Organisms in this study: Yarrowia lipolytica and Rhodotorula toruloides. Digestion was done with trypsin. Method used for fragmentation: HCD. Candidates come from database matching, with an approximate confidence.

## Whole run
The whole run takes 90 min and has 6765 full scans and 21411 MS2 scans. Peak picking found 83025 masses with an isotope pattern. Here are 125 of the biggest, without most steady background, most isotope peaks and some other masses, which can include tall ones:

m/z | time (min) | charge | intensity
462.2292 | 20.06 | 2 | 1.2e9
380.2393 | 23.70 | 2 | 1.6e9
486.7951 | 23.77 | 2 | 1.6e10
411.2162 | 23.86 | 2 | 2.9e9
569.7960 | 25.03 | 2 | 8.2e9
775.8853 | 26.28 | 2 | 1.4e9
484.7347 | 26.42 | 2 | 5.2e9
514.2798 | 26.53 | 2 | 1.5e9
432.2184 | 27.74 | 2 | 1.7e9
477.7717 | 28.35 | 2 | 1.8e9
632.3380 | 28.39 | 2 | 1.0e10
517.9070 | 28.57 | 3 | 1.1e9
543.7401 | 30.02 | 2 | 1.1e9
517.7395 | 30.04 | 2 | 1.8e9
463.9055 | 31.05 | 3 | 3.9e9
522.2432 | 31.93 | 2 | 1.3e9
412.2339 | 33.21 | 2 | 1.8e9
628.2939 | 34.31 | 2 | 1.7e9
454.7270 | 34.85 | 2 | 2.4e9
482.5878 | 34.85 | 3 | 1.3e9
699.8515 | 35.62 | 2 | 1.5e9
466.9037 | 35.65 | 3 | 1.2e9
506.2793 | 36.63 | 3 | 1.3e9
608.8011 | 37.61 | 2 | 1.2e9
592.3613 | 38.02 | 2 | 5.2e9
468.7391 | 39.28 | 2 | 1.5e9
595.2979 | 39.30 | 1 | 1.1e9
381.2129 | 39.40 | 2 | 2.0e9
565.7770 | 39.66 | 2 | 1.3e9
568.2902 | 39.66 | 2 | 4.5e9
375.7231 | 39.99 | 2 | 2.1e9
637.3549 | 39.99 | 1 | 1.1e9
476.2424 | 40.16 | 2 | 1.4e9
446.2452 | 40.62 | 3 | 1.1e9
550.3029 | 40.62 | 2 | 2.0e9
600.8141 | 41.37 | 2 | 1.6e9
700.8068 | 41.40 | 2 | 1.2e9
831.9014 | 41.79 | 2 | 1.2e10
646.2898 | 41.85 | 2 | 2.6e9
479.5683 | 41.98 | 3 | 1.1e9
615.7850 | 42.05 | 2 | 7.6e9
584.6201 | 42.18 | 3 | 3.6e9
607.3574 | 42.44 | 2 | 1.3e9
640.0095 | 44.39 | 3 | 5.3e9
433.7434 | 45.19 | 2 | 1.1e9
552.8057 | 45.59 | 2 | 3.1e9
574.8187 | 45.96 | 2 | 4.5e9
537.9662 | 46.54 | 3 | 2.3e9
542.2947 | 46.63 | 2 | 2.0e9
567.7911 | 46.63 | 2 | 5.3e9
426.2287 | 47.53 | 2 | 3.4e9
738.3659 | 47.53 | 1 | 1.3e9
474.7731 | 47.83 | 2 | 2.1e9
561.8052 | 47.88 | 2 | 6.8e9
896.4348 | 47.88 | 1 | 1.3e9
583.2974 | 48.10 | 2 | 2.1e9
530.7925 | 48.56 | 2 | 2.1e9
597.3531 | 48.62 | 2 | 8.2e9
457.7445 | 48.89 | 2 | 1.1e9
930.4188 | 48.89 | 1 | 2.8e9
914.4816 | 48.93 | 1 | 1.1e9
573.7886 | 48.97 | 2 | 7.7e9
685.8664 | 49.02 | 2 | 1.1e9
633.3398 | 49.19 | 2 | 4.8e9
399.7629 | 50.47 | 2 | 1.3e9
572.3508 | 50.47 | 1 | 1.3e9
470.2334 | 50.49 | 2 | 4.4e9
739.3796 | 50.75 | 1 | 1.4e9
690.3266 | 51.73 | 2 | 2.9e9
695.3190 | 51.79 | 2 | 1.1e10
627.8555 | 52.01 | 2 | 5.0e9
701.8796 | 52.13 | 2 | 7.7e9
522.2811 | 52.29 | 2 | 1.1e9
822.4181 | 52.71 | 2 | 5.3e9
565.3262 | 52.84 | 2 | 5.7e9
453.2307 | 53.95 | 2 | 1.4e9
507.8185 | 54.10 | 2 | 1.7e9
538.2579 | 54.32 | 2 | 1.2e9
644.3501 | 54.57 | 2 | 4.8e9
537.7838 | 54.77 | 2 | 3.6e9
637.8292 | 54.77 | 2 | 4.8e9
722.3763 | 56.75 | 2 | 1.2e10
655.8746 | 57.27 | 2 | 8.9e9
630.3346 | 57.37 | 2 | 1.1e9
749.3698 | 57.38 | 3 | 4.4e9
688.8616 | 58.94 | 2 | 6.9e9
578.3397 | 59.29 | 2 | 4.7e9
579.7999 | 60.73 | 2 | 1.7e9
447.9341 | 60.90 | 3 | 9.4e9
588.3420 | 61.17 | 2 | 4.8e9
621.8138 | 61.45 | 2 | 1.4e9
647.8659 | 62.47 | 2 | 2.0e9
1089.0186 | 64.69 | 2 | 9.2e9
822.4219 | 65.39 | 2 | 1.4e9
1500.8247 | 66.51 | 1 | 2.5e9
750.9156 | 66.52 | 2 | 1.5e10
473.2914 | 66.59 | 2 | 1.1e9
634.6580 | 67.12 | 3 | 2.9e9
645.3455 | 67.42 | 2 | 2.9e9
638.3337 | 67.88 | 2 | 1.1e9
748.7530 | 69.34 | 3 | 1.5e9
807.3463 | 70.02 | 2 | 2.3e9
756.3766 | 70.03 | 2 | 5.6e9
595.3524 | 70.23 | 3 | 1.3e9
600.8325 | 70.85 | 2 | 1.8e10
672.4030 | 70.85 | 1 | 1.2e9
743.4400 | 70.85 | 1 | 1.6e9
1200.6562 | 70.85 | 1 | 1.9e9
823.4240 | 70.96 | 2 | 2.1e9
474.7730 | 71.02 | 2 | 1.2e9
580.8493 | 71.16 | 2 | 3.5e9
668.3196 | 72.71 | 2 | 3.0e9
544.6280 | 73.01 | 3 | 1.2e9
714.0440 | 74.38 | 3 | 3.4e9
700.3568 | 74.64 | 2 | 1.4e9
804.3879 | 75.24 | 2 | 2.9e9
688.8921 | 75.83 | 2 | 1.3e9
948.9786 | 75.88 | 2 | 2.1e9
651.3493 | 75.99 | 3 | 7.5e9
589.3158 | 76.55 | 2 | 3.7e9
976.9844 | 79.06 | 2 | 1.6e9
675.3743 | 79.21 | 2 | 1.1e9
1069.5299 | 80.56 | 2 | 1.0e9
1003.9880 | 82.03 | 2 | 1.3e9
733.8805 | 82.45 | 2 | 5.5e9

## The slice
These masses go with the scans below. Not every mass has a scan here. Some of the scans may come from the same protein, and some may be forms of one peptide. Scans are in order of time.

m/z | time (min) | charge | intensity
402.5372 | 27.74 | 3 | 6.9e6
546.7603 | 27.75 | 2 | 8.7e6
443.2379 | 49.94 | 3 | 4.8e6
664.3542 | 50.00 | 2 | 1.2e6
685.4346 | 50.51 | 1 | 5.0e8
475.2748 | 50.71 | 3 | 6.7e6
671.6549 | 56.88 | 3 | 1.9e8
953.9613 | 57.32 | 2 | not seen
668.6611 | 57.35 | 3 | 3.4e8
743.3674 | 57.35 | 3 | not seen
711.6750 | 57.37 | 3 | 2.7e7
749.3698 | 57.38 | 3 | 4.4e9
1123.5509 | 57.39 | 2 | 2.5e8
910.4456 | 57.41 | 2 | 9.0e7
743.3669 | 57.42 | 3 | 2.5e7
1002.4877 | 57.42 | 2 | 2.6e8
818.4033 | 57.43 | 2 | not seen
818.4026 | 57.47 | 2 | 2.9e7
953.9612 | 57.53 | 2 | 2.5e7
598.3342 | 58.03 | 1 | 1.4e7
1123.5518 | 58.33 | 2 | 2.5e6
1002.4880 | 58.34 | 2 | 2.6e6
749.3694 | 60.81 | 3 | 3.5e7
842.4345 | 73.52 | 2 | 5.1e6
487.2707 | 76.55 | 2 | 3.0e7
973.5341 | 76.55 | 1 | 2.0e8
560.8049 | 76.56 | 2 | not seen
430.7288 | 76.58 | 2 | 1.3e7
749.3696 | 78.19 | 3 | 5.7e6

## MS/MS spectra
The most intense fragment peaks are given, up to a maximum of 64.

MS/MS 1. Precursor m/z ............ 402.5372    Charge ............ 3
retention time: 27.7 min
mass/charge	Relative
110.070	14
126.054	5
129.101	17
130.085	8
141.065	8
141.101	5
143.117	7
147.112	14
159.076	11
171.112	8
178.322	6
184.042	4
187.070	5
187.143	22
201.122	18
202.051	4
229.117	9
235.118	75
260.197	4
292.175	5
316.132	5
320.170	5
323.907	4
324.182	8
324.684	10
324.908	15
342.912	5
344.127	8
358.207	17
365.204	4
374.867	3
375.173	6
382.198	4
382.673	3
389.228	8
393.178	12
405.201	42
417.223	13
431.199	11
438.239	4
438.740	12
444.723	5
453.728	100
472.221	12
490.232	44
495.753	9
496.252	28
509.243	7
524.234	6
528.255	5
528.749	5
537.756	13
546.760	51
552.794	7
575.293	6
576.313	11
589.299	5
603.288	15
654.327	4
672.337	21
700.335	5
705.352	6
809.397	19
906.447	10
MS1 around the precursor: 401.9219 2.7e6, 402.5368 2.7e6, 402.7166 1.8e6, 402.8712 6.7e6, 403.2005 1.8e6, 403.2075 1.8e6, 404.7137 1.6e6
Rank 1: LGEPHTVPC[Nethylmaleimide]K
How sure: 99%
Alternatives: none
Protein: Small ribosomal subunit protein uS5 (FGENESH: predicted gene_3.548, A0A061AXW8)
Fragment ions: 453.728: y7++, 235.118: int PH, 546.760: y9++, 405.201: y6++, 672.337: y5, 809.397: y6, 201.122: int TV, 129.101: y1-H2O, 147.112: y1, 110.070: H immonium, 537.756: y9-H2O++, 472.221: y3, 159.076: int GE-CO, 906.447: y7, 171.112: b2, 130.085: y1-NH3, 509.243: y8-H2O++, 143.117: a2, 375.173: y2, 187.070: int GE, 444.723: y7-H2O++, 654.327: y5-H2O

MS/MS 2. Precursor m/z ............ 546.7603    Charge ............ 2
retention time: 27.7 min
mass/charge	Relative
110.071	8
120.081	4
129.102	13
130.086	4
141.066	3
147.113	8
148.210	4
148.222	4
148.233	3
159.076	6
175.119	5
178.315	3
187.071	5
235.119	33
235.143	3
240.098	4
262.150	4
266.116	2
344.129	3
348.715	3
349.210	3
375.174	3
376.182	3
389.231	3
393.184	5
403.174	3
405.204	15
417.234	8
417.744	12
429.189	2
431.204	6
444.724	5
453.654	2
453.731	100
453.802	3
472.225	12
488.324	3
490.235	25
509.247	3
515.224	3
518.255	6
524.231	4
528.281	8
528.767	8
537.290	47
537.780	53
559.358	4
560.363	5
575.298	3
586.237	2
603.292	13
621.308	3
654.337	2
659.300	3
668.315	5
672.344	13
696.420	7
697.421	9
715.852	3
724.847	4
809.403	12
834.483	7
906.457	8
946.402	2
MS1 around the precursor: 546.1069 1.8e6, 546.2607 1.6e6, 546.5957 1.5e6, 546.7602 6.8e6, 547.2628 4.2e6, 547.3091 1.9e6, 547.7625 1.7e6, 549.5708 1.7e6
Against scan 1, this peptide measures about 113.08 Da lighter. The two peak together, so the shorter may have broken off the longer in the ion source. Shared peaks include that scan's y1, y2, y3, y5, y6, y6++, y7 and y7++.
Rank 1: GEPHTVPC[Nethylmaleimide]K
How sure: 99%
Alternatives: none
Protein: Small ribosomal subunit protein uS5 (FGENESH: predicted gene_3.548, A0A061AXW8)
Fragment ions: 453.731: y7++, 235.119: int PH, 405.204: y6++, 603.292: b6-H2O, 672.344: y5, 129.102: y1-H2O, 472.225: y3, 809.403: y6, 110.071: H immonium, 906.457: y7, 147.113: y1, 518.255: y8++, 159.076: a2, 444.724: y7-H2O++, 187.071: b2, 130.086: y1-NH3, 621.308: b6, 509.247: y8-H2O++, 375.174: y2, 403.174: b4-H2O, 266.116: b3-H2O, 654.337: y5-H2O, 946.402: b8

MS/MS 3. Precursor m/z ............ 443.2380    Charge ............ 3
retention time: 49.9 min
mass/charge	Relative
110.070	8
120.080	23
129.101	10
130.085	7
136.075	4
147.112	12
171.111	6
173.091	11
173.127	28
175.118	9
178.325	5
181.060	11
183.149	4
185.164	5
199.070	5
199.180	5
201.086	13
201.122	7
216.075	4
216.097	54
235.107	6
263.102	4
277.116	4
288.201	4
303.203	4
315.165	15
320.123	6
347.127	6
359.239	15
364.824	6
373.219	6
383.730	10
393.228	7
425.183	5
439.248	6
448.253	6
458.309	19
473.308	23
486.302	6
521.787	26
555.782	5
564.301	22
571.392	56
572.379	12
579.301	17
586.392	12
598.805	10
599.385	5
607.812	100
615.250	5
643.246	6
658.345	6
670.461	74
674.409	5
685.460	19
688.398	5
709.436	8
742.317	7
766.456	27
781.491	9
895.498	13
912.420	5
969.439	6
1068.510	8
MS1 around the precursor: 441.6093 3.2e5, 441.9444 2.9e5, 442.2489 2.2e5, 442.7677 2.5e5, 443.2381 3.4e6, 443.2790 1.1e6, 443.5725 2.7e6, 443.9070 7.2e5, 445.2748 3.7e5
Rank 1: IGDFEGHVGLGVK
How sure: 99%
Alternatives: none
Protein: Small ribosomal subunit protein uS5 (FGENESH: predicted gene_3.548, A0A061AXW8)
Fragment ions: 607.812: y12++, 766.456: y8, 521.787: y10++, 120.080: F immonium, 473.308: y5, 579.301: y11++, 895.498: y9, 147.112: y1, 572.379: y6, 598.805: y12-H2O++, 129.101: y1-H2O, 383.730: y8++, 709.436: y7, 110.070: H immonium, 130.085: y1-NH3, 439.248: y9-H2O++, 448.253: y9++, 171.111: b2, 320.123: int GDF, 912.420: b9, 303.203: y3

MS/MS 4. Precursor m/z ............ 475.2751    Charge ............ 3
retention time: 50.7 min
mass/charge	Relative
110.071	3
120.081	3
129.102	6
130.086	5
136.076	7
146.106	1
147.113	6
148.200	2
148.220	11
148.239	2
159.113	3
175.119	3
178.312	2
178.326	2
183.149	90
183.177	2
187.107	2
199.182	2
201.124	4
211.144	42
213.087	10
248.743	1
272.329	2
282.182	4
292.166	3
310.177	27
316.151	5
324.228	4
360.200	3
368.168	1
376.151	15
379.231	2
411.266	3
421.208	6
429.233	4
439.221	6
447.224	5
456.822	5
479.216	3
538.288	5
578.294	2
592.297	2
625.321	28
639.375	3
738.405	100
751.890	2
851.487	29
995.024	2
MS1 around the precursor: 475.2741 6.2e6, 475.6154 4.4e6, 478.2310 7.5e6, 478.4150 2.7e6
Rank 1: no peptide assigned

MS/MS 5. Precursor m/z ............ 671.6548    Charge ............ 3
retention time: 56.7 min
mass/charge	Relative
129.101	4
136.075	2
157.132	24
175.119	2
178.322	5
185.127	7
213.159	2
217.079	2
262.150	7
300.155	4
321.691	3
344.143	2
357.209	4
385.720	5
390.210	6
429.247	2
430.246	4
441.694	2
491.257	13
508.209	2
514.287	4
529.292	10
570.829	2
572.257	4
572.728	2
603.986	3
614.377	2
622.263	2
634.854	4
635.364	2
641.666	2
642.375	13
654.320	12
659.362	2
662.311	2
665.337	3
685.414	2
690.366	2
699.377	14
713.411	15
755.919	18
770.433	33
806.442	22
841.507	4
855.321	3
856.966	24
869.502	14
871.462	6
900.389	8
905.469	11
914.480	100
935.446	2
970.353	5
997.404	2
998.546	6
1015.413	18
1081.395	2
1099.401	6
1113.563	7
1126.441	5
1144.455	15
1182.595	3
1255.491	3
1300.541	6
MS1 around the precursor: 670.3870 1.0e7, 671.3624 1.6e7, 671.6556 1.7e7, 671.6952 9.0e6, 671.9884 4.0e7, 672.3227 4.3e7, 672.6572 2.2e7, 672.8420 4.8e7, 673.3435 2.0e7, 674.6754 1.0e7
Rank 1: RM[Oxidation]LQLAGVEDC[Nethylmaleimide]YTQSR at M+2
How sure: 90%
Alternatives: none
Protein: Small ribosomal subunit protein uS5 (FGENESH: predicted gene_3.548, A0A061AXW8)
Fragment ions: 491.257: y4, 654.320: y5, 262.150: y2, 390.210: y3, 1126.441: y8, 136.075: Y immonium, 175.119: y1, 997.404: y7, 441.694: y6++

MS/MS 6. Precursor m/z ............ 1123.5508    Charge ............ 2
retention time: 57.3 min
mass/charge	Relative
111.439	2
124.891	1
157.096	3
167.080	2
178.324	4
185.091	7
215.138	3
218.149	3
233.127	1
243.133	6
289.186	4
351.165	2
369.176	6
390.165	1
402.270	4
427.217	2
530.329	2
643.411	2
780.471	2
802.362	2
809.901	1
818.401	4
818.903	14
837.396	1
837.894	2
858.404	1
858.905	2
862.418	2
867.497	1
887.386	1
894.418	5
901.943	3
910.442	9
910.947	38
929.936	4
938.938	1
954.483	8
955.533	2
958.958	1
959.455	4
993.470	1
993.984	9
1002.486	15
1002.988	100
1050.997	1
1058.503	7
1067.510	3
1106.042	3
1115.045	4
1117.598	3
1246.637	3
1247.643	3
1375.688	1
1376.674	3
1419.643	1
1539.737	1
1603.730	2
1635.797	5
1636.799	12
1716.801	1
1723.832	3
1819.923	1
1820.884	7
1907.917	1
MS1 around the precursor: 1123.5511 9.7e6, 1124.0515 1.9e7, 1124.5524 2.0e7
Rank 1: IEPSPSPYEEYSSHLQLAAK
How sure: 99%
Alternatives: none
Protein: Small ribosomal subunit protein uS5 (FGENESH: predicted gene_3.548, A0A061AXW8)
Fragment ions: 1002.486: y18++, 910.442: y16++, 993.984: y18-NH3++, 1058.503: y19-NH3++, 243.133: b2, 369.176: int PSPS, 1635.797: y14, 818.401: y14++, 289.186: y3, 402.270: y4, 1115.045: precursor-NH3++, 215.138: a2, 1117.598: y10, 1247.643: y11 isotope, 1246.637: y11, 218.149: y2, 530.329: y5, 780.471: y7, 427.217: b4, 643.411: y6, 1375.688: y12, 993.470: y18-H2O++, 390.165: int PYE, 867.497: y8

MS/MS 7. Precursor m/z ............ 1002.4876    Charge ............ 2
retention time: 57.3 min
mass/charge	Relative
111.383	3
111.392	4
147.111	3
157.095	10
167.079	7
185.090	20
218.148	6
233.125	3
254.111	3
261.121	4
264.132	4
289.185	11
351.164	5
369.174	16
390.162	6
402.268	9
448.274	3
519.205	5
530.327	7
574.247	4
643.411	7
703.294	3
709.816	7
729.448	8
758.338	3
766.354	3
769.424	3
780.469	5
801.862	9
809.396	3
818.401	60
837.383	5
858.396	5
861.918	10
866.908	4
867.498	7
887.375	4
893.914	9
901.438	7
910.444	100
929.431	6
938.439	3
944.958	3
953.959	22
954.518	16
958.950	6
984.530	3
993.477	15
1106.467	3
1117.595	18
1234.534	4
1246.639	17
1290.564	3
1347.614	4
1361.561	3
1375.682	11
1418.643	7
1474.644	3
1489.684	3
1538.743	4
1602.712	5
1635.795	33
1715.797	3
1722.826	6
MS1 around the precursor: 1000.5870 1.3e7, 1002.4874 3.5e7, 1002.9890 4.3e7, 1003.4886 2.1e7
Relative to scan 6, this peptide measures about 242.13 Da lighter. The two peak together, so the shorter may have broken off the longer in the ion source. Shared peaks include scan 6's y7, y8, y10, y11, y12, y14, y14++ and y16++. Shifted by that mass: that scan's b4 to 185.090 (b2 here).
Rank 1: PSPSPYEEYSSHLQLAAK
How sure: 99%
Alternatives: none
Protein: Small ribosomal subunit protein uS5 (FGENESH: predicted gene_3.548, A0A061AXW8)
Fragment ions: 910.444: y16++, 818.401: y14++, 1635.795: y14, 953.959: y17++, 185.090: b2, 1117.595: y10, 1246.639: y11, 369.174: b4, 993.477: precursor-H2O++, 1375.682: y12, 289.185: y3, 861.918: y15++, 157.095: a2, 801.862: b14++, 402.268: y4, 893.914: b16++, 901.438: y16-H2O++, 167.079: b2-H2O, 867.498: y8, 643.411: y6, 530.327: y5, 390.162: int PYE, 929.431: b17++, 218.148: y2, 1722.826: y15, 858.396: b15++, 1602.712: b14, 351.164: b4-H2O, 780.469: y7, 519.205: int PYEE, 264.132: b3-H2O, 1538.743: y13, 887.375: b8, 261.121: int PY, 574.247: int PSPYE, 1715.797: b15, 944.958: y17-H2O++, 1361.561: b12, 1474.644: b13, 703.294: int PSPYEE, 758.338: b7, 809.396: y14-H2O++, 147.111: y1

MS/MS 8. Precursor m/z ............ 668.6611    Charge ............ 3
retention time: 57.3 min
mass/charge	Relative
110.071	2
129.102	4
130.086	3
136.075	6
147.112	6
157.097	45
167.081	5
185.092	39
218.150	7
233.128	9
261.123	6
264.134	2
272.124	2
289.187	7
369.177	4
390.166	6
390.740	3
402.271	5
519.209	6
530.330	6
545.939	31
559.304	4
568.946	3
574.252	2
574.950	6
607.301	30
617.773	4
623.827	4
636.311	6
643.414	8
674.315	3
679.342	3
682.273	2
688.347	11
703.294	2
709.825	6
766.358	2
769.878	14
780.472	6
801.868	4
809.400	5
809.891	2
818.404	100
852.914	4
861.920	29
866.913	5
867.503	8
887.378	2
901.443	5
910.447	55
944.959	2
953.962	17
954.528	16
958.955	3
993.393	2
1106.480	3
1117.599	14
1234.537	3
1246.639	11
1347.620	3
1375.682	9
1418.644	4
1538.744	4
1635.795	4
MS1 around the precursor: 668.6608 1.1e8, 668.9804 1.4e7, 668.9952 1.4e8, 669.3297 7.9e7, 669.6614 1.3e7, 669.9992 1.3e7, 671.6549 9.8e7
The same neutral mass as scan 7, in a different charge state and at about the same time. Recurring here: that scan's y11, y12, y13, y14, y14++, y15++, y16++ and y17++.
Rank 1: PSPSPYEEYSSHLQLAAK
How sure: 99%
Alternatives: none
Protein: Small ribosomal subunit protein uS5 (FGENESH: predicted gene_3.548, A0A061AXW8)
Fragment ions: 818.404: y14++, 910.447: y16++, 157.097: a2, 185.092: b2, 607.301: y16+++, 861.920: y15++, 953.962: y17++, 954.528: y9, 769.878: y13++, 1117.599: y10, 688.347: y12++, 1246.639: y11, 1375.682: y12, 233.128: int PY-CO, 643.414: y6, 867.503: y8, 218.150: y2, 289.187: y3, 390.166: int PYE, 136.075: Y immonium, 530.330: y5, 780.472: y7, 519.209: int PYEE, 574.950: y15+++, 636.311: y17+++, 147.112: y1, 261.123: int PY, 167.081: b2-H2O, 402.271: y4, 809.400: y14-H2O++, 901.443: y16-H2O++, 129.102: y1-H2O, 1538.744: y13, 559.304: y10++, 623.827: y11++, 369.177: b4, 852.914: y15-H2O++, 1635.795: y14, 679.342: y12-H2O++, 130.086: y1-NH3, 390.740: y7++, 574.252: int PSPYE, 703.294: int PSPYEE, 264.134: b3-H2O, 110.071: H immonium, 809.891: y14-NH3++, 272.124: int SPS, 682.273: int PYEEY, 887.378: b8, 944.959: y17-H2O++

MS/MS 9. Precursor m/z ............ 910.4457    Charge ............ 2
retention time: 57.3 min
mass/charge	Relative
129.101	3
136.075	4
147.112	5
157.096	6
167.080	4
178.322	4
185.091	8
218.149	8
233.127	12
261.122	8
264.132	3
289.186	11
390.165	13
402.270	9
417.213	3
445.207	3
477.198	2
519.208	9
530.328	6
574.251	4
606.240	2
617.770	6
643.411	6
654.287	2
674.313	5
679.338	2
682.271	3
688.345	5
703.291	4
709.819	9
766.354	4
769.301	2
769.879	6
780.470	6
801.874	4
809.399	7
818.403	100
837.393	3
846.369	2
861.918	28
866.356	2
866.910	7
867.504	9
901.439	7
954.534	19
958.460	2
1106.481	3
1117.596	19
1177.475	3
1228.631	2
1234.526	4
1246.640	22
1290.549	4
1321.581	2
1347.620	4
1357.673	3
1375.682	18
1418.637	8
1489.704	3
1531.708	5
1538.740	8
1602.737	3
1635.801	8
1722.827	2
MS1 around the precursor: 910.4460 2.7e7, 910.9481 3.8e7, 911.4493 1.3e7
Compared with scan 7, this peptide measures about 184.08 Da lighter. The two peak together, so the shorter may have broken off the longer in the ion source. The peaks in common include scan 7's y10, y11, y12, y13, y14, y14++, y15 and y15++. Shifted by that mass, divided by the ion's charge: scan 7's b7 to 574.251 (b5 here), b8 to 703.291 (b6 here), b12 to 1177.475 (b10 here), b13 to 1290.549 (b11 here), b14++ to 709.819 (b12++ here).
Rank 1: PSPYEEYSSHLQLAAK
How sure: 99%
Alternatives: none
Protein: Small ribosomal subunit protein uS5 (FGENESH: predicted gene_3.548, A0A061AXW8)
Fragment ions: 818.403: y14++, 861.918: y15++, 1246.640: y11, 954.534: y9, 1117.596: y10, 1375.682: y12, 390.165: int PYE, 233.127: int PY-CO, 289.186: y3, 867.504: y8, 402.270: y4, 709.819: b12++, 519.208: int PYEE, 261.122: int PY, 1538.740: y13, 218.149: y2, 185.091: b2, 1635.801: y14, 901.439: precursor-H2O++, 809.399: y14-H2O++, 780.470: y7, 530.328: y5, 769.879: y13++, 643.411: y6, 157.096: a2, 688.345: y12++, 1531.708: b13, 147.112: y1, 703.291: b6, 574.251: b5, 801.874: b14++, 766.354: b13++, 167.080: b2-H2O, 1290.549: b11, 136.075: Y immonium, 1177.475: b10, 129.101: y1-H2O, 837.393: b15++, 682.271: int PYEEY, 445.207: b4, 1357.673: y12-H2O, 417.213: a4, 1602.737: b14, 264.132: b3-H2O, 1228.631: y11-H2O, 866.356: b7, 769.301: int PYEEYS, 679.338: y12-H2O++, 477.198: int SPYE, 1722.827: y15

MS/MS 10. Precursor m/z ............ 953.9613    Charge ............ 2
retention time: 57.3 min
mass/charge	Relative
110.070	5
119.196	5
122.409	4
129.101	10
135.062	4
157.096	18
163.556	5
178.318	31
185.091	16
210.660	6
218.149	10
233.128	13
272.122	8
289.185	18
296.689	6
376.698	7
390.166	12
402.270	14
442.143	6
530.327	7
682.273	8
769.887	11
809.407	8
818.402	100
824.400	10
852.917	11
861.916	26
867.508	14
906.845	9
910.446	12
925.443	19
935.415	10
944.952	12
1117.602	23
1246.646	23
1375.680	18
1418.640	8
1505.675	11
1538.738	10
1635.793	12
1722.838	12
Compared with scan 9, this peptide measures about 87.03 Da heavier. Shared peaks include that scan's y11, y12, y13, y13++, y14, y14++, y15 and y15++. Moved by the same mass: that scan's b2 to 272.122 (b3 here).
Rank 1: SPSPYEEYSSHLQLAAK
How sure: 99%
Alternatives: none
Protein: Small ribosomal subunit protein uS5 (FGENESH: predicted gene_3.548, A0A061AXW8)
Fragment ions: 818.402: y14++, 861.916: y15++, 1246.646: y11, 1117.602: y10, 289.185: y3, 157.096: a2, 1375.680: y12, 185.091: b2, 402.270: y4, 867.508: y8, 1722.838: y15, 944.952: precursor-H2O++, 1635.793: y14, 910.446: y16++, 390.166: int PYE, 1505.675: b13, 769.887: y13++, 852.917: y15-H2O++, 1538.738: y13, 218.149: y2, 129.101: y1-H2O, 682.273: int PYEEY, 272.122: b3, 809.407: y14-H2O++, 530.327: y5, 110.070: H immonium

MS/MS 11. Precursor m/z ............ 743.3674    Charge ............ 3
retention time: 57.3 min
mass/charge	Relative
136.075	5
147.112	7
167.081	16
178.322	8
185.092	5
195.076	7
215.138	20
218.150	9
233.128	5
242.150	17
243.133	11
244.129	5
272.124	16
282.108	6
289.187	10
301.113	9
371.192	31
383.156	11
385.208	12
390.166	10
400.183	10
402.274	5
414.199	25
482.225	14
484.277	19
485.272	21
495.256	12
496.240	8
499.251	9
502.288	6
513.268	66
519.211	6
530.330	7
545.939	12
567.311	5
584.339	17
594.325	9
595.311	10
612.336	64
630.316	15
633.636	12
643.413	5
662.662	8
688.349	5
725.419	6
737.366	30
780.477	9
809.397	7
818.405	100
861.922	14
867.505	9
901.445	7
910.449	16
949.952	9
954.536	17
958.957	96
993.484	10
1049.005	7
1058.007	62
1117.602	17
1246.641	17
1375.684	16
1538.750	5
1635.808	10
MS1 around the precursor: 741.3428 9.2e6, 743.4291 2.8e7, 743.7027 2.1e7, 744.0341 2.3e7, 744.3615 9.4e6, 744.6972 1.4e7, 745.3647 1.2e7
Compared with scan 6, this peptide measures about 18.01 Da lighter. Recurring here: scan 6's y7, y8, y10, y11, y12, y14, y14++ and y16++. Moved by the same mass, divided by the ion's charge: that scan's y18++ to 993.484.
Rank 1: IEPS[Dehydrated]PSPYEEYSSHLQLAAK
How sure: 85%
Alternatives: none
Protein: Small ribosomal subunit protein uS5 (FGENESH: predicted gene_3.548, A0A061AXW8)
Fragment ions: 818.405: y14++, 1058.007: y19++, 737.366: precursor-H2O+++, 215.138: a2, 242.150: int LQ, 1246.641: y11, 954.536: y9, 1117.602: y10, 1375.684: y12, 910.449: y16++, 167.081: int PS[Dehydrated], 861.922: y15++, 243.133: b2, 289.187: y3, 993.484: y18++, 1635.808: y14, 390.166: int PYE, 218.150: y2, 780.477: y7, 867.505: y8, 662.662: y18+++, 809.397: y14-H2O++, 147.112: y1, 1049.005: y19-H2O++, 901.445: y16-H2O++, 530.330: y5, 519.211: int PYEE, 688.349: y12++, 643.413: y6, 402.274: y4, 1538.750: y13, 185.092: int PS, 136.075: Y immonium

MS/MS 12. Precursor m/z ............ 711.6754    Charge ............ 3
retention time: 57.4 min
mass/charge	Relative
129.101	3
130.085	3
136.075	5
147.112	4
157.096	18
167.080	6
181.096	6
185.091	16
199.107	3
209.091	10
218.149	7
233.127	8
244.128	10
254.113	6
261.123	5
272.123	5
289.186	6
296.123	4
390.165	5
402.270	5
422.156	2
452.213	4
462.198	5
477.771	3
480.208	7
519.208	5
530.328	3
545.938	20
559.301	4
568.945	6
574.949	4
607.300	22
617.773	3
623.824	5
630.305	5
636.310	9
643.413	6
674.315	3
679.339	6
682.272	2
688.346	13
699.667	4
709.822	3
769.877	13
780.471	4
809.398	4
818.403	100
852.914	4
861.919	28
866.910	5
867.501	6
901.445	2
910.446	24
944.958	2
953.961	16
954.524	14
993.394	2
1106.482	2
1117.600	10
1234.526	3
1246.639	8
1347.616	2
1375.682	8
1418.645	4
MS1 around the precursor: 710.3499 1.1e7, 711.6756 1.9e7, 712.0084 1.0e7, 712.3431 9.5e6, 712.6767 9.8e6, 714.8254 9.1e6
Compared with scan 6, this peptide measures about 113.08 Da lighter. The two peak together, so the shorter may have broken off the longer in the ion source. Shared peaks include that scan's y6, y7, y8, y10, y11, y12, y14++ and y16++.
Rank 1: EPSPSPYEEYSSHLQLAAK
How sure: 99%
Alternatives: none
Protein: Small ribosomal subunit protein uS5 (FGENESH: predicted gene_3.548, A0A061AXW8)
Fragment ions: 818.403: y14++, 861.919: y15++, 910.446: y16++, 607.300: y16+++, 157.096: int PS-CO, 953.961: y17++, 185.091: int PS, 769.877: y13++, 688.346: y12++, 1117.600: y10, 209.091: b2-H2O, 636.310: y17+++, 233.127: int PY-CO, 1246.639: y11, 1375.682: y12, 480.208: b5-H2O, 218.149: y2, 867.501: y8, 289.186: y3, 643.413: y6, 167.080: int PS-H2O, 679.339: y12-H2O++, 254.113: int SPS-H2O, 136.075: Y immonium, 272.123: int SPS, 390.165: int PYE, 261.123: int PY, 519.208: int PYEE, 402.270: y4, 623.824: y11++, 147.112: y1, 809.398: y14-H2O++, 559.301: y10++, 296.123: b3-H2O, 852.914: y15-H2O++, 780.471: y7, 530.328: y5, 129.101: y1-H2O, 477.771: y9++, 130.085: y1-NH3, 199.107: a2, 901.445: y16-H2O++, 944.958: y17-H2O++, 682.272: int PYEEY, 422.156: int YEE

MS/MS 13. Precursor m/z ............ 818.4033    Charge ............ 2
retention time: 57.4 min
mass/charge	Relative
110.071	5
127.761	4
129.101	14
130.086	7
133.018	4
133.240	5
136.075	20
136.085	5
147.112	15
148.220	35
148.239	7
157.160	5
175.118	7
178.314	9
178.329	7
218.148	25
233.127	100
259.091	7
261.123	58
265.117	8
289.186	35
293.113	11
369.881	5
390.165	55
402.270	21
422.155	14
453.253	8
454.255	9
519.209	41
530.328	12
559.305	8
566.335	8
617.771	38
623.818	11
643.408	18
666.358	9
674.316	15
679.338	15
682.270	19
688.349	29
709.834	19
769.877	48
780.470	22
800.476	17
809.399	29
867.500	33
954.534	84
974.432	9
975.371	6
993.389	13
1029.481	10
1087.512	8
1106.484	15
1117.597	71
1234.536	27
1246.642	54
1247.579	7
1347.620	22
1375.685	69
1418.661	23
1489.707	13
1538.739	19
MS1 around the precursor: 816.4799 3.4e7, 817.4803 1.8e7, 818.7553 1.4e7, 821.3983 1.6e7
Compared with scan 9, the neutral mass is about 184.08 Da lighter. The peaks in common include that scan's y8, y9, y10, y11, y12, y12++, y13 and y13++. Moved by the same mass: scan 9's b4 to 261.123 (b2 here), b5 to 390.165 (b3 here), b6 to 519.209 (b4 here), b7 to 682.270 (b5 here), b10 to 993.389 (b8 here).
Rank 1: PYEEYSSHLQLAAK
How sure: 99%
Alternatives: none
Protein: Small ribosomal subunit protein uS5 (FGENESH: predicted gene_3.548, A0A061AXW8)
Fragment ions: 233.127: a2, 954.534: y9, 1117.597: y10, 1375.685: y12, 261.123: b2, 390.165: b3, 1246.642: y11, 769.877: y13++, 519.209: b4, 617.771: b10++, 289.186: y3, 867.500: y8, 809.399: precursor-H2O++, 688.349: y12++, 1234.536: b10, 218.148: y2, 1418.661: b12, 780.470: y7, 1347.620: b11, 402.270: y4, 136.075: Y immonium, 709.834: b12++, 1538.739: y13, 682.270: b5, 643.408: y6, 147.112: y1, 1106.484: b9, 674.316: b11++, 679.338: y12-H2O++, 422.155: int YEE, 129.101: y1-H2O, 1489.707: b13, 993.389: b8, 530.328: y5, 293.113: int YE, 623.818: y11++, 559.305: y10++, 265.117: int YE-CO, 259.091: int EE, 130.086: y1-NH3, 975.371: b8-H2O, 110.071: H immonium

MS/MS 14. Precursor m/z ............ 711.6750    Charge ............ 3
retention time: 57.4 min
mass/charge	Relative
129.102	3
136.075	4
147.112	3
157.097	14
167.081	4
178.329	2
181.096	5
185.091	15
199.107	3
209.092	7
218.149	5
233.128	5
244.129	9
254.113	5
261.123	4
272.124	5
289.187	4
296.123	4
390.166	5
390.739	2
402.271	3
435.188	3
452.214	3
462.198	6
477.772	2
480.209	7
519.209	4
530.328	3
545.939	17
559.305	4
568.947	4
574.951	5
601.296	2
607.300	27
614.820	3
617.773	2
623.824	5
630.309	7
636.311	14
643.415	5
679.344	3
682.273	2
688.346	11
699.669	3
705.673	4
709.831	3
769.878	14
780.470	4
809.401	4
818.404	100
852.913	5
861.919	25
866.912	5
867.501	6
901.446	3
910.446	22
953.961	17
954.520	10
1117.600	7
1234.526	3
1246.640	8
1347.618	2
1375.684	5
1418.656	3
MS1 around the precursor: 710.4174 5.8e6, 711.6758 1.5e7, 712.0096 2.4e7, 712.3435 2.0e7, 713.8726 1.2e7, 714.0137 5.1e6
Same precursor as scan 12 and at about the same time. Shared peaks include that scan's y12++, y13++, y14++, y15++, y16++, y16+++, y17++ and y17+++.
Rank 1: EPSPSPYEEYSSHLQLAAK
How sure: 99%
Alternatives: none
Protein: Small ribosomal subunit protein uS5 (FGENESH: predicted gene_3.548, A0A061AXW8)
Fragment ions: 818.404: y14++, 607.300: y16+++, 861.919: y15++, 910.446: y16++, 953.961: y17++, 185.091: int PS, 157.097: int PS-CO, 636.311: y17+++, 769.878: y13++, 688.346: y12++, 1246.640: y11, 209.092: b2-H2O, 480.209: b5-H2O, 1117.600: y10, 867.501: y8, 233.128: int PY-CO, 272.124: int SPS, 852.913: y15-H2O++, 254.113: int SPS-H2O, 1375.684: y12, 218.149: y2, 390.166: int PYE, 623.824: y11++, 643.415: y6, 780.470: y7, 289.187: y3, 519.209: int PYEE, 809.401: y14-H2O++, 296.123: b3-H2O, 136.075: Y immonium, 261.123: int PY, 705.673: precursor-H2O+++, 167.081: int PS-H2O, 559.305: y10++, 147.112: y1, 614.820: y11-H2O++, 402.271: y4, 679.344: y12-H2O++, 530.328: y5, 199.107: a2, 129.102: y1-H2O, 901.446: y16-H2O++, 477.772: y9++, 682.273: int PYEEY, 390.739: y7++

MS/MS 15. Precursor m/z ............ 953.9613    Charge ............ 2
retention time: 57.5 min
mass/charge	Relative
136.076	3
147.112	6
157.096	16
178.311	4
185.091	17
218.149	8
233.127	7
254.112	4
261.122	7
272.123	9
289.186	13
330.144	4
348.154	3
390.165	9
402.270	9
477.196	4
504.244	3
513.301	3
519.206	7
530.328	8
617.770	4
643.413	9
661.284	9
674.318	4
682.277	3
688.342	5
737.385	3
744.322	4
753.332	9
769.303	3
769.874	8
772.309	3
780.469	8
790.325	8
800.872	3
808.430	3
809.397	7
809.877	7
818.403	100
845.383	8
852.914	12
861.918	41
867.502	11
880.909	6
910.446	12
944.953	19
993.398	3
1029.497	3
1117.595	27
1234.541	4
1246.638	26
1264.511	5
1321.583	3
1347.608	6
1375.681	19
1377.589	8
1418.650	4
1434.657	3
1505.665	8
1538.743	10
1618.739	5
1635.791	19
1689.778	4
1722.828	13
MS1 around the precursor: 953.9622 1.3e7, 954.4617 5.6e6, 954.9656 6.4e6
Same precursor as scan 10 and at about the same time. Recurring here: that scan's y12, y13, y13++, y14, y14++, y15, y15++ and y16++.
Rank 1: SPSPYEEYSSHLQLAAK
How sure: 99%
Alternatives: none
Protein: Small ribosomal subunit protein uS5 (FGENESH: predicted gene_3.548, A0A061AXW8)
Fragment ions: 818.403: y14++, 861.918: y15++, 1117.595: y10, 1246.638: y11, 944.953: precursor-H2O++, 1375.681: y12, 1635.791: y14, 185.091: b2, 157.096: a2, 289.186: y3, 1722.828: y15, 910.446: y16++, 852.914: y15-H2O++, 867.502: y8, 1538.743: y13, 390.165: int PYE, 402.270: y4, 661.284: b6, 272.123: b3, 643.413: y6, 753.332: b13++, 530.328: y5, 218.149: y2, 845.383: b15++, 780.469: y7, 769.874: y13++, 790.325: b7, 1377.589: b12, 1505.665: b13, 809.397: y14-H2O++, 233.127: int PY-CO, 519.206: int PYEE, 809.877: b14++, 261.122: int PY, 880.909: b16++, 147.112: y1, 688.342: y12++, 1264.511: b11, 1618.739: b14, 1689.778: b15, 254.112: b3-H2O, 330.144: int SPY-H2O, 744.322: b13-H2O++, 477.196: int SPYE, 800.872: b14-H2O++, 772.309: b7-H2O, 769.303: int PYEEYS, 513.301: y5-NH3, 348.154: int SPY, 136.076: Y immonium

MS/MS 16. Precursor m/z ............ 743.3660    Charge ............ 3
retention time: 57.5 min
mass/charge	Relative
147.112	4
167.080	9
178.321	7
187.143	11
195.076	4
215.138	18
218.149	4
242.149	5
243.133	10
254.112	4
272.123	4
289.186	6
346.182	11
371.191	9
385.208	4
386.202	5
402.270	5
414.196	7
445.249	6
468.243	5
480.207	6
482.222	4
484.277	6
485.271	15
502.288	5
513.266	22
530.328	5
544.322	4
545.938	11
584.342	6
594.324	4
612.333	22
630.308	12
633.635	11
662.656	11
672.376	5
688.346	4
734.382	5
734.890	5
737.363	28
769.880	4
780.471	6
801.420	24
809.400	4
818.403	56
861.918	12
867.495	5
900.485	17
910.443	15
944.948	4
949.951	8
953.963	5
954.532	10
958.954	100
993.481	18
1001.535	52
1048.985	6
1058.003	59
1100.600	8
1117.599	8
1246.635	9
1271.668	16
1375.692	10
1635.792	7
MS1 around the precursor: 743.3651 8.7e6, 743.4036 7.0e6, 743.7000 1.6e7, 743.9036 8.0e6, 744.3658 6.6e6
The same precursor as scan 11 and at about the same time. The peaks in common include scan 11's y12++, y14, y14++, y15++, y16++, y18++, y18+++ and y19++.
Rank 1: IEPS[Dehydrated]PSPYEEYSSHLQLAAK
How sure: 85%
Alternatives: none
Protein: Small ribosomal subunit protein uS5 (FGENESH: predicted gene_3.548, A0A061AXW8)
Fragment ions: 1058.003: y19++, 818.403: y14++, 737.363: precursor-H2O+++, 215.138: a2, 993.481: y18++, 910.443: y16++, 861.918: y15++, 630.308: y17+++, 662.656: y18+++, 243.133: b2, 1375.692: y12, 954.532: y9, 1246.635: y11, 167.080: int PS[Dehydrated], 1117.599: y10, 1635.792: y14, 780.471: y7, 289.186: y3, 530.328: y5, 867.495: y8, 402.270: y4, 242.149: int LQ, 769.880: y13++, 944.948: y17++, 809.400: y14-H2O++, 254.112: int S[Dehydrated]PS, 688.346: y12++, 147.112: y1, 218.149: y2

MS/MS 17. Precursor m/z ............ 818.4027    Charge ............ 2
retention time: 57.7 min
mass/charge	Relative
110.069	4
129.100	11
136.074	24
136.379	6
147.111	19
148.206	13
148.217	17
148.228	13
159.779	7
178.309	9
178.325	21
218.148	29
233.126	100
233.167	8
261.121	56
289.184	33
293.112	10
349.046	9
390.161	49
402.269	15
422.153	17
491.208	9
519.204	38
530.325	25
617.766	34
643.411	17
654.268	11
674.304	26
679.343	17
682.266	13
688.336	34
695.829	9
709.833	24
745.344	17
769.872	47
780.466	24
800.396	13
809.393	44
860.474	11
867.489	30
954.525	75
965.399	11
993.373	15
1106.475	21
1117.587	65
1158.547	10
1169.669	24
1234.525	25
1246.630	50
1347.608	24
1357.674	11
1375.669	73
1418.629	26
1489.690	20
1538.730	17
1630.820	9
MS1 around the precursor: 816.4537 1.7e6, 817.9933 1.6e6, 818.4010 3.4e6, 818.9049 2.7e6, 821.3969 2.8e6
The same precursor as scan 13 and at about the same time. Shared peaks include that scan's y8, y9, y10, y11, y12, y12++, y13 and y13++.
Rank 1: PYEEYSSHLQLAAK
How sure: 99%
Alternatives: none
Protein: Small ribosomal subunit protein uS5 (FGENESH: predicted gene_3.548, A0A061AXW8)
Fragment ions: 233.126: a2, 954.525: y9, 1375.669: y12, 1117.587: y10, 261.121: b2, 1246.630: y11, 390.161: b3, 769.872: y13++, 809.393: precursor-H2O++, 519.204: b4, 617.766: b10++, 688.336: y12++, 289.184: y3, 867.489: y8, 218.148: y2, 1418.629: b12, 674.304: b11++, 1234.525: b10, 530.325: y5, 780.466: y7, 1347.608: b11, 709.833: b12++, 136.074: Y immonium, 1106.475: b9, 1489.690: b13, 147.111: y1, 643.411: y6, 745.344: b13++, 422.153: int YEE, 679.343: y12-H2O++, 1538.730: y13, 402.269: y4, 993.373: b8, 682.266: b5, 654.268: a5, 1357.674: y12-H2O, 129.100: y1-H2O, 293.112: int YE, 491.208: a4, 110.069: H immonium

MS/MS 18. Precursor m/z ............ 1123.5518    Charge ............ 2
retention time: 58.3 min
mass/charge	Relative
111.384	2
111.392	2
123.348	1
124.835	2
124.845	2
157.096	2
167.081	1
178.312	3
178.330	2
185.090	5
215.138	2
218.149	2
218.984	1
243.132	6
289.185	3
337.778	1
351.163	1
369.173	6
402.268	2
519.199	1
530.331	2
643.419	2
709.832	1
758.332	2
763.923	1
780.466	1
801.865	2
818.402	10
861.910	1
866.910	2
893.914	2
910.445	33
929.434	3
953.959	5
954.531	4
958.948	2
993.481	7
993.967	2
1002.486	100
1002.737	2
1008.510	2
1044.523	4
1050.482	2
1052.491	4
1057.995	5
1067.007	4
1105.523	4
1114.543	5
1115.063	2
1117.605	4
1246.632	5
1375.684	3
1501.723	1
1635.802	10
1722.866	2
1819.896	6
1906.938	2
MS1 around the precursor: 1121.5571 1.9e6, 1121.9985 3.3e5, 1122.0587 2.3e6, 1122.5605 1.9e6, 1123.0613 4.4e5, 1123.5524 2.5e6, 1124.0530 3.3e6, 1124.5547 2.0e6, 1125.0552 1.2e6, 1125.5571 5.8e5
Same precursor as scan 6. Recurring here: scan 6's y7, y10, y11, y12, y14, y14++, y16++ and y18++.
Rank 1: IEPSPSPYEEYSSHLQLAAK
How sure: 99%
Alternatives: none
Protein: Small ribosomal subunit protein uS5 (FGENESH: predicted gene_3.548, A0A061AXW8)
Fragment ions: 1002.486: y18++, 910.445: y16++, 818.402: y14++, 1635.802: y14, 993.481: y18-H2O++, 243.132: b2, 369.173: int PSPS, 1819.896: y16, 953.959: y17++, 185.090: int PS, 1114.543: precursor-H2O++, 1246.632: y11, 1057.995: y19-H2O++, 1117.605: y10, 954.531: y9, 1067.007: y19++, 289.185: y3, 1375.684: y12, 402.268: y4, 993.967: y18-NH3++, 218.149: y2, 157.096: int PS-CO, 530.331: y5, 643.419: y6, 1722.866: y15, 215.138: a2, 1906.938: y17, 1050.482: b19++, 780.466: y7, 167.081: int PS-H2O, 861.910: y15++

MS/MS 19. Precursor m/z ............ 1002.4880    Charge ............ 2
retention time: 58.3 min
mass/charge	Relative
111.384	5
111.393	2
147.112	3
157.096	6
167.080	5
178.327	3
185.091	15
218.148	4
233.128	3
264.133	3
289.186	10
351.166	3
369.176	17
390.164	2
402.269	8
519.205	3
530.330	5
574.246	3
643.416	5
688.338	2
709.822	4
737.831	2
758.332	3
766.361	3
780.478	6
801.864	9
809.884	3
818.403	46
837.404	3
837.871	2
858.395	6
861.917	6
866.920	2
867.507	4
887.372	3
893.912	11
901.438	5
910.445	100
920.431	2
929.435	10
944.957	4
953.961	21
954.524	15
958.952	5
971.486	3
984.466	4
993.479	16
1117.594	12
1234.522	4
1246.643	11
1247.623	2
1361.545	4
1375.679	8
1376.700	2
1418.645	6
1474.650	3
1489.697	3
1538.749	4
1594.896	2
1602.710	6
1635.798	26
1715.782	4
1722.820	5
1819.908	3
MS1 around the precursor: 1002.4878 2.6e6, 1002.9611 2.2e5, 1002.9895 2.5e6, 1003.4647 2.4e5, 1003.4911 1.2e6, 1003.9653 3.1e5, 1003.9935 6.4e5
The same neutral mass as scan 8, at another charge. Recurring here: scan 8's y12, y12++, y13, y14, y14++, y15++, y16++ and y17++.
Rank 1: PSPSPYEEYSSHLQLAAK
How sure: 99%
Alternatives: none
Protein: Small ribosomal subunit protein uS5 (FGENESH: predicted gene_3.548, A0A061AXW8)
Fragment ions: 910.445: y16++, 818.403: y14++, 1635.798: y14, 953.961: y17++, 369.176: b4, 993.479: precursor-H2O++, 954.524: y9, 185.091: b2, 1117.594: y10, 1246.643: y11, 893.912: b16++, 929.435: b17++, 289.186: y3, 801.864: b14++, 1375.679: y12, 402.269: y4, 157.096: a2, 861.917: y15++, 858.395: b15++, 780.478: y7, 1602.710: b14, 167.080: b2-H2O, 901.438: y16-H2O++, 530.330: y5, 1722.820: y15, 643.416: y6, 218.148: y2, 944.957: y17-H2O++, 867.507: y8, 1538.749: y13, 1361.545: b12, 1715.782: b15, 519.205: int PYEE, 264.133: b3-H2O, 758.332: b7, 1474.650: b13, 809.884: y14-NH3++, 574.246: int PSPYE, 147.112: y1, 351.166: b4-H2O, 887.372: b8, 1819.908: y16, 920.431: b17-H2O++, 390.164: int PYE, 737.831: b13++, 688.338: y12++

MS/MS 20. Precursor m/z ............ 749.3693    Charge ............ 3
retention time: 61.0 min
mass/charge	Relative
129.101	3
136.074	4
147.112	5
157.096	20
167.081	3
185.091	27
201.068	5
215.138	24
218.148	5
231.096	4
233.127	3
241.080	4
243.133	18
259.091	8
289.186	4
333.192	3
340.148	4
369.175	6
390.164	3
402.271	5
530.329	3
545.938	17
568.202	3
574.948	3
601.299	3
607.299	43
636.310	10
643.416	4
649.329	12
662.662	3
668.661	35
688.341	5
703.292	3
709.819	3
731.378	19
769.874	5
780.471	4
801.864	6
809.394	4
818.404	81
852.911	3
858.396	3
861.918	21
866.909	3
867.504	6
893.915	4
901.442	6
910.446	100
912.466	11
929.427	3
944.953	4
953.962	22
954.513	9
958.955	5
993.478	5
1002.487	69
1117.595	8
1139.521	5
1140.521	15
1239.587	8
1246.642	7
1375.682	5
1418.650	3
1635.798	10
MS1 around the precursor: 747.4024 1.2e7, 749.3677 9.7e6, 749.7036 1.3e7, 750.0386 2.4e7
Same neutral mass as scan 6, at another charge, but 4 min later. Shared peaks include that scan's y8, y10, y11, y12, y14, y14++, y16++ and y18++.
Rank 1: IEPSPSPYEEYSSHLQLAAK
How sure: 99%
Alternatives: none
Protein: Small ribosomal subunit protein uS5 (FGENESH: predicted gene_3.548, A0A061AXW8)
Fragment ions: 910.446: y16++, 818.404: y14++, 1002.487: y18++, 668.661: y18+++, 185.091: int PS, 215.138: a2, 953.962: y17++, 861.918: y15++, 157.096: int PS-CO, 243.133: b2, 636.310: y17+++, 1635.798: y14, 1117.595: y10, 259.091: int EE, 1246.642: y11, 901.442: y16-H2O++, 369.175: int PSPS, 867.504: y8, 218.148: y2, 993.478: y18-H2O++, 1375.682: y12, 769.874: y13++, 147.112: y1, 688.341: y12++, 402.271: y4, 289.186: y3, 231.096: int EE-CO, 809.394: y14-H2O++, 241.080: int EE-H2O, 643.416: y6, 944.953: y17-H2O++, 780.471: y7, 136.074: Y immonium, 530.329: y5, 129.101: y1-H2O, 167.081: int PS-H2O, 852.911: y15-H2O++, 703.292: int PSPYEE, 390.164: int PYE

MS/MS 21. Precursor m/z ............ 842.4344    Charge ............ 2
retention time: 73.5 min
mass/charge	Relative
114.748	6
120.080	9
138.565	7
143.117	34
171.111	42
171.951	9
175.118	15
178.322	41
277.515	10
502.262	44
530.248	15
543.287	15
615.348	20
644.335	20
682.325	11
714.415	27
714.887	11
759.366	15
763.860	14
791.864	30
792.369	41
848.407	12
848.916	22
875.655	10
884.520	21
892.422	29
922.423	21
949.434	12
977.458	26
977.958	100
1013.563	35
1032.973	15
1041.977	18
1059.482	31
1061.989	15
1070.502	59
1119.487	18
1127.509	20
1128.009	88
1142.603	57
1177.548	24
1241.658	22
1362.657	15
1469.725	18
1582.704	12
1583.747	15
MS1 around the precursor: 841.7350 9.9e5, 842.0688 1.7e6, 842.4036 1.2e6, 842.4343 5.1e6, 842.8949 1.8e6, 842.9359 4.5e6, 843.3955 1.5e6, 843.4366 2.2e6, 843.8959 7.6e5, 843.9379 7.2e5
Rank 1: ITC[Nethylmaleimide]VEEGLVLPETR
How sure: 99%
Alternatives: none
Protein: Nucleus protein (AAT19DRAFT_16226, A0A2T0A645)
Fragment ions: 1142.603: y10, 502.262: y4, 1013.563: y9, 714.415: y6, 1241.658: y11, 884.520: y8, 615.348: y5, 1469.725: y12, 175.118: y1
Another precursor seems to contribute: VAVDGQGNSLGYGFVHYDTPEAAR, 3+, precursor 841.73. Ions: 171.111: b2, 543.287: y5, 644.335: y6, 759.366: y7, 922.423: y8, 1059.482: y9

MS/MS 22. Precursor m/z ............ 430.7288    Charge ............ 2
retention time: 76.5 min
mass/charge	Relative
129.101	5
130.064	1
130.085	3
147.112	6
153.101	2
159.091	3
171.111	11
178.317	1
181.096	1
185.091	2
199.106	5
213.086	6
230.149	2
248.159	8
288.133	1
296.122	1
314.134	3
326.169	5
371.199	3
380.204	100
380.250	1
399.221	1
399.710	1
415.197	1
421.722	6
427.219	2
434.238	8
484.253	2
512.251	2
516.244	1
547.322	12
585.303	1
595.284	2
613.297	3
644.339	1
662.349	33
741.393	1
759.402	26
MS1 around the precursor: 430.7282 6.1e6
Rank 1: TPDLWTK
How sure: 99%
Alternatives: none
Protein: Small ribosomal subunit protein uS5 (FGENESH: predicted gene_3.548, A0A061AXW8)
Fragment ions: 380.204: y6++, 662.349: y5, 759.402: y6, 547.322: y4, 171.111: a2, 248.159: y2, 434.238: y3, 213.086: int PD, 147.112: y1, 421.722: precursor-H2O++, 326.169: int PDL, 199.106: b2, 129.101: y1-H2O, 159.091: W immonium, 371.199: y6-H2O++, 314.134: b3, 613.297: b5, 130.085: y1-NH3, 185.091: int PD-CO, 512.251: int PDLW, 595.284: b5-H2O, 427.219: b4, 230.149: y2-H2O, 644.339: y5-H2O, 741.393: y6-H2O, 296.122: b3-H2O, 585.303: a5, 415.197: int DLW, 181.096: b2-H2O, 516.244: int DLWT, 399.221: a4, 288.133: int WT

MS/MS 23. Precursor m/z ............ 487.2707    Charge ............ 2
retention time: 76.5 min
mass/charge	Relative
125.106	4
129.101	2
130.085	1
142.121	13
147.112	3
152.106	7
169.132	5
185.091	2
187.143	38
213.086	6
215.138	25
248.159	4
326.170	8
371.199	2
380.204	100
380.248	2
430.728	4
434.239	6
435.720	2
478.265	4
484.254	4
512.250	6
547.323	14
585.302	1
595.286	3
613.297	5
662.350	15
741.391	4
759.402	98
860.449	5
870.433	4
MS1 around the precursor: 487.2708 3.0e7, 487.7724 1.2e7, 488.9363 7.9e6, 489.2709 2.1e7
Relative to scan 22, the neutral mass is about 113.08 Da heavier. The two peak together, so the shorter may have broken off the longer in the ion source. Recurring here: scan 22's y1, y2, y3, y4, y5, y6 and y6++.
Rank 1: LTPDLWTK
How sure: 99%
Alternatives: none
Protein: Small ribosomal subunit protein uS5 (FGENESH: predicted gene_3.548, A0A061AXW8)
Fragment ions: 380.204: y6++, 759.402: y6, 187.143: a2, 215.138: b2, 662.350: y5, 547.323: y4, 326.170: int PDL, 434.239: y3, 512.250: int PDLW, 213.086: int PD, 860.449: y7, 613.297: int PDLWT, 478.265: precursor-H2O++, 248.159: y2, 430.728: y7++, 741.391: y6-H2O, 147.112: y1, 371.199: y6-H2O++, 129.101: y1-H2O, 185.091: int PD-CO, 130.085: y1-NH3

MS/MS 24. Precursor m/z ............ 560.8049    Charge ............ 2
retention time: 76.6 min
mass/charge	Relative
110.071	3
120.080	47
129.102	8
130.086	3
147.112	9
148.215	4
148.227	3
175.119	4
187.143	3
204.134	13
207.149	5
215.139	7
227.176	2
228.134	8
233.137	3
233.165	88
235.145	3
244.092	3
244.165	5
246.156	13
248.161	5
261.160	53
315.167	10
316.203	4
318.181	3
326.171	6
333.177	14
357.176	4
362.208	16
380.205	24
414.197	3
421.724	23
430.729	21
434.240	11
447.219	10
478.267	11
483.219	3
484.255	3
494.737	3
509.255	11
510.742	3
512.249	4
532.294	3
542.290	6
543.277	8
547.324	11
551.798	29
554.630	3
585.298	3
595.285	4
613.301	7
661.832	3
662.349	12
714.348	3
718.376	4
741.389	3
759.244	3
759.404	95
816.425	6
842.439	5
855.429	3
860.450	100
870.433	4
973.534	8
Compared with scan 23, the neutral mass is about 147.07 Da heavier. Recurring here: that scan's y2, y3, y4, y5, y6, y6++, y7 and y7++. Shifted by that mass: scan 23's b2 to 362.208 (b3 here).
Rank 1: FLTPDLWTK
How sure: 99%
Alternatives: none
Protein: Small ribosomal subunit protein uS5 (FGENESH: predicted gene_3.548, A0A061AXW8)
Fragment ions: 860.450: y7, 759.404: y6, 233.165: a2, 261.160: b2, 120.080: F immonium, 551.798: precursor-H2O++, 380.205: y6++, 421.724: y7-H2O++, 430.729: y7++, 362.208: b3, 662.349: y5, 478.267: y8-H2O++, 547.324: y4, 434.240: y3, 147.112: y1, 973.534: y8, 129.102: y1-H2O, 613.301: int PDLWT, 215.139: int LT, 326.171: int PDL, 248.161: y2, 842.439: y7-H2O, 512.249: int PDLW, 741.389: y6-H2O, 130.086: y1-NH3, 187.143: int LT-CO

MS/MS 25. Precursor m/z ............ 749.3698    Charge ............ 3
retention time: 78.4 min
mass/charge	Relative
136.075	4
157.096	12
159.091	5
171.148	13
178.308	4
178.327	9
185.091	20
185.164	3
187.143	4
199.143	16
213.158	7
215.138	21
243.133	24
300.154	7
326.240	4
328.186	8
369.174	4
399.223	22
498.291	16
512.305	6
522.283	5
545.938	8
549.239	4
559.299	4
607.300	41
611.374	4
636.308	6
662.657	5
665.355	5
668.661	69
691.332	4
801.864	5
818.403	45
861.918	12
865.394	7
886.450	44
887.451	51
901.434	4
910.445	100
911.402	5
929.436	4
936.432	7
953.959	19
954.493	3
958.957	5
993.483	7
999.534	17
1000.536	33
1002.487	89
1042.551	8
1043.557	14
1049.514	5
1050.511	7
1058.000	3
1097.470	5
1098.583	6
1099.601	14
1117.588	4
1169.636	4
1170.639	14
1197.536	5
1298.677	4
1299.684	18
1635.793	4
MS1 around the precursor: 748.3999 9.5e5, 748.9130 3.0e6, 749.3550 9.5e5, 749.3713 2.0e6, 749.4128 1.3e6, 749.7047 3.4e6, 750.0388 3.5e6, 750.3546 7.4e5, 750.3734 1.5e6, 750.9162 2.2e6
The same neutral mass as scan 6, at another charge, but 21 min later. The peaks in common include scan 6's b2, y10, y14, y14++, y16++ and y18++.
Rank 1: IEPSPSPYEEYSSHLQLAAK
How sure: 90%
Alternatives: none
Protein: Small ribosomal subunit protein uS5 (FGENESH: predicted gene_3.548, A0A061AXW8)
Fragment ions: 910.445: y16++, 1002.487: y18++, 668.661: y18+++, 818.403: y14++, 243.133: b2, 215.138: a2, 953.959: y17++, 861.918: y15++, 993.483: y18-H2O++, 636.308: y17+++, 369.174: int PSPS, 901.434: y16-H2O++, 1635.793: y14, 559.299: y10++, 1117.588: y10, 136.075: Y immonium, 1058.000: y19-H2O++

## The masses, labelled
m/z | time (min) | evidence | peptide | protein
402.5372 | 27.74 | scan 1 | LGEPHTVPC[Nethylmaleimide]K | Small ribosomal subunit protein uS5 (A0A061AXW8)
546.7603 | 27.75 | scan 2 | GEPHTVPC[Nethylmaleimide]K | Small ribosomal subunit protein uS5 (A0A061AXW8)
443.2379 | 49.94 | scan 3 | IGDFEGHVGLGVK | Small ribosomal subunit protein uS5 (A0A061AXW8)
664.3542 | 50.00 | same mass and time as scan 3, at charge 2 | IGDFEGHVGLGVK | Small ribosomal subunit protein uS5 (A0A061AXW8)
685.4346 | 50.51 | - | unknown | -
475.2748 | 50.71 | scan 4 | unknown | -
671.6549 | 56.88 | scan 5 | RM[Oxidation]LQLAGVEDC[Nethylmaleimide]YTQSR at M+2 | Small ribosomal subunit protein uS5 (A0A061AXW8)
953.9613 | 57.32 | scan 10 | SPSPYEEYSSHLQLAAK | Small ribosomal subunit protein uS5 (A0A061AXW8)
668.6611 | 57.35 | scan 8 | PSPSPYEEYSSHLQLAAK | Small ribosomal subunit protein uS5 (A0A061AXW8)
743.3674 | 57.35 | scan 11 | IEPS[Dehydrated]PSPYEEYSSHLQLAAK | Small ribosomal subunit protein uS5 (A0A061AXW8)
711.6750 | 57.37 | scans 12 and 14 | EPSPSPYEEYSSHLQLAAK | Small ribosomal subunit protein uS5 (A0A061AXW8)
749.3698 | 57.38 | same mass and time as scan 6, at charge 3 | IEPSPSPYEEYSSHLQLAAK | Small ribosomal subunit protein uS5 (A0A061AXW8)
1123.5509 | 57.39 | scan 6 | IEPSPSPYEEYSSHLQLAAK | Small ribosomal subunit protein uS5 (A0A061AXW8)
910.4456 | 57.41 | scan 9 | PSPYEEYSSHLQLAAK | Small ribosomal subunit protein uS5 (A0A061AXW8)
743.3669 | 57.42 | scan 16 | IEPS[Dehydrated]PSPYEEYSSHLQLAAK | Small ribosomal subunit protein uS5 (A0A061AXW8)
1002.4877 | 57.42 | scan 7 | PSPSPYEEYSSHLQLAAK | Small ribosomal subunit protein uS5 (A0A061AXW8)
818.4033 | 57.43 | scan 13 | PYEEYSSHLQLAAK | Small ribosomal subunit protein uS5 (A0A061AXW8)
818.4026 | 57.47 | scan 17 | PYEEYSSHLQLAAK | Small ribosomal subunit protein uS5 (A0A061AXW8)
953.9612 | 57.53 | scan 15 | SPSPYEEYSSHLQLAAK | Small ribosomal subunit protein uS5 (A0A061AXW8)
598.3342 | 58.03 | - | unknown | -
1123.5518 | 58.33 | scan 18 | IEPSPSPYEEYSSHLQLAAK | Small ribosomal subunit protein uS5 (A0A061AXW8)
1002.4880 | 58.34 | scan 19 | PSPSPYEEYSSHLQLAAK | Small ribosomal subunit protein uS5 (A0A061AXW8)
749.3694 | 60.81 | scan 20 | IEPSPSPYEEYSSHLQLAAK | Small ribosomal subunit protein uS5 (A0A061AXW8)
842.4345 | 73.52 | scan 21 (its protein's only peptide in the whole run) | ITC[Nethylmaleimide]VEEGLVLPETR | Nucleus protein (A0A2T0A645) (rests on one peptide)
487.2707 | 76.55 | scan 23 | LTPDLWTK | Small ribosomal subunit protein uS5 (A0A061AXW8)
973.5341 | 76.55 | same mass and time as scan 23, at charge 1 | LTPDLWTK | Small ribosomal subunit protein uS5 (A0A061AXW8)
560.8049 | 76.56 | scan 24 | FLTPDLWTK | Small ribosomal subunit protein uS5 (A0A061AXW8)
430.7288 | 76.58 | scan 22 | TPDLWTK | Small ribosomal subunit protein uS5 (A0A061AXW8)
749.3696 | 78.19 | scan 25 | IEPSPSPYEEYSSHLQLAAK | Small ribosomal subunit protein uS5 (A0A061AXW8)

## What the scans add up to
- Scans 1, 2, 3, 5, 6, 7, 8, 9, 10, 11, 12, 13, 14, 15, 16, 17, 18, 19, 20, 22, 23, 24 and 25: 13 peptides of Small ribosomal subunit protein uS5 (FGENESH: predicted gene_3.548, A0A061AXW8). These scans cover residues 107-119, 151-160, 189-204 and 227-255 of its 258 residues.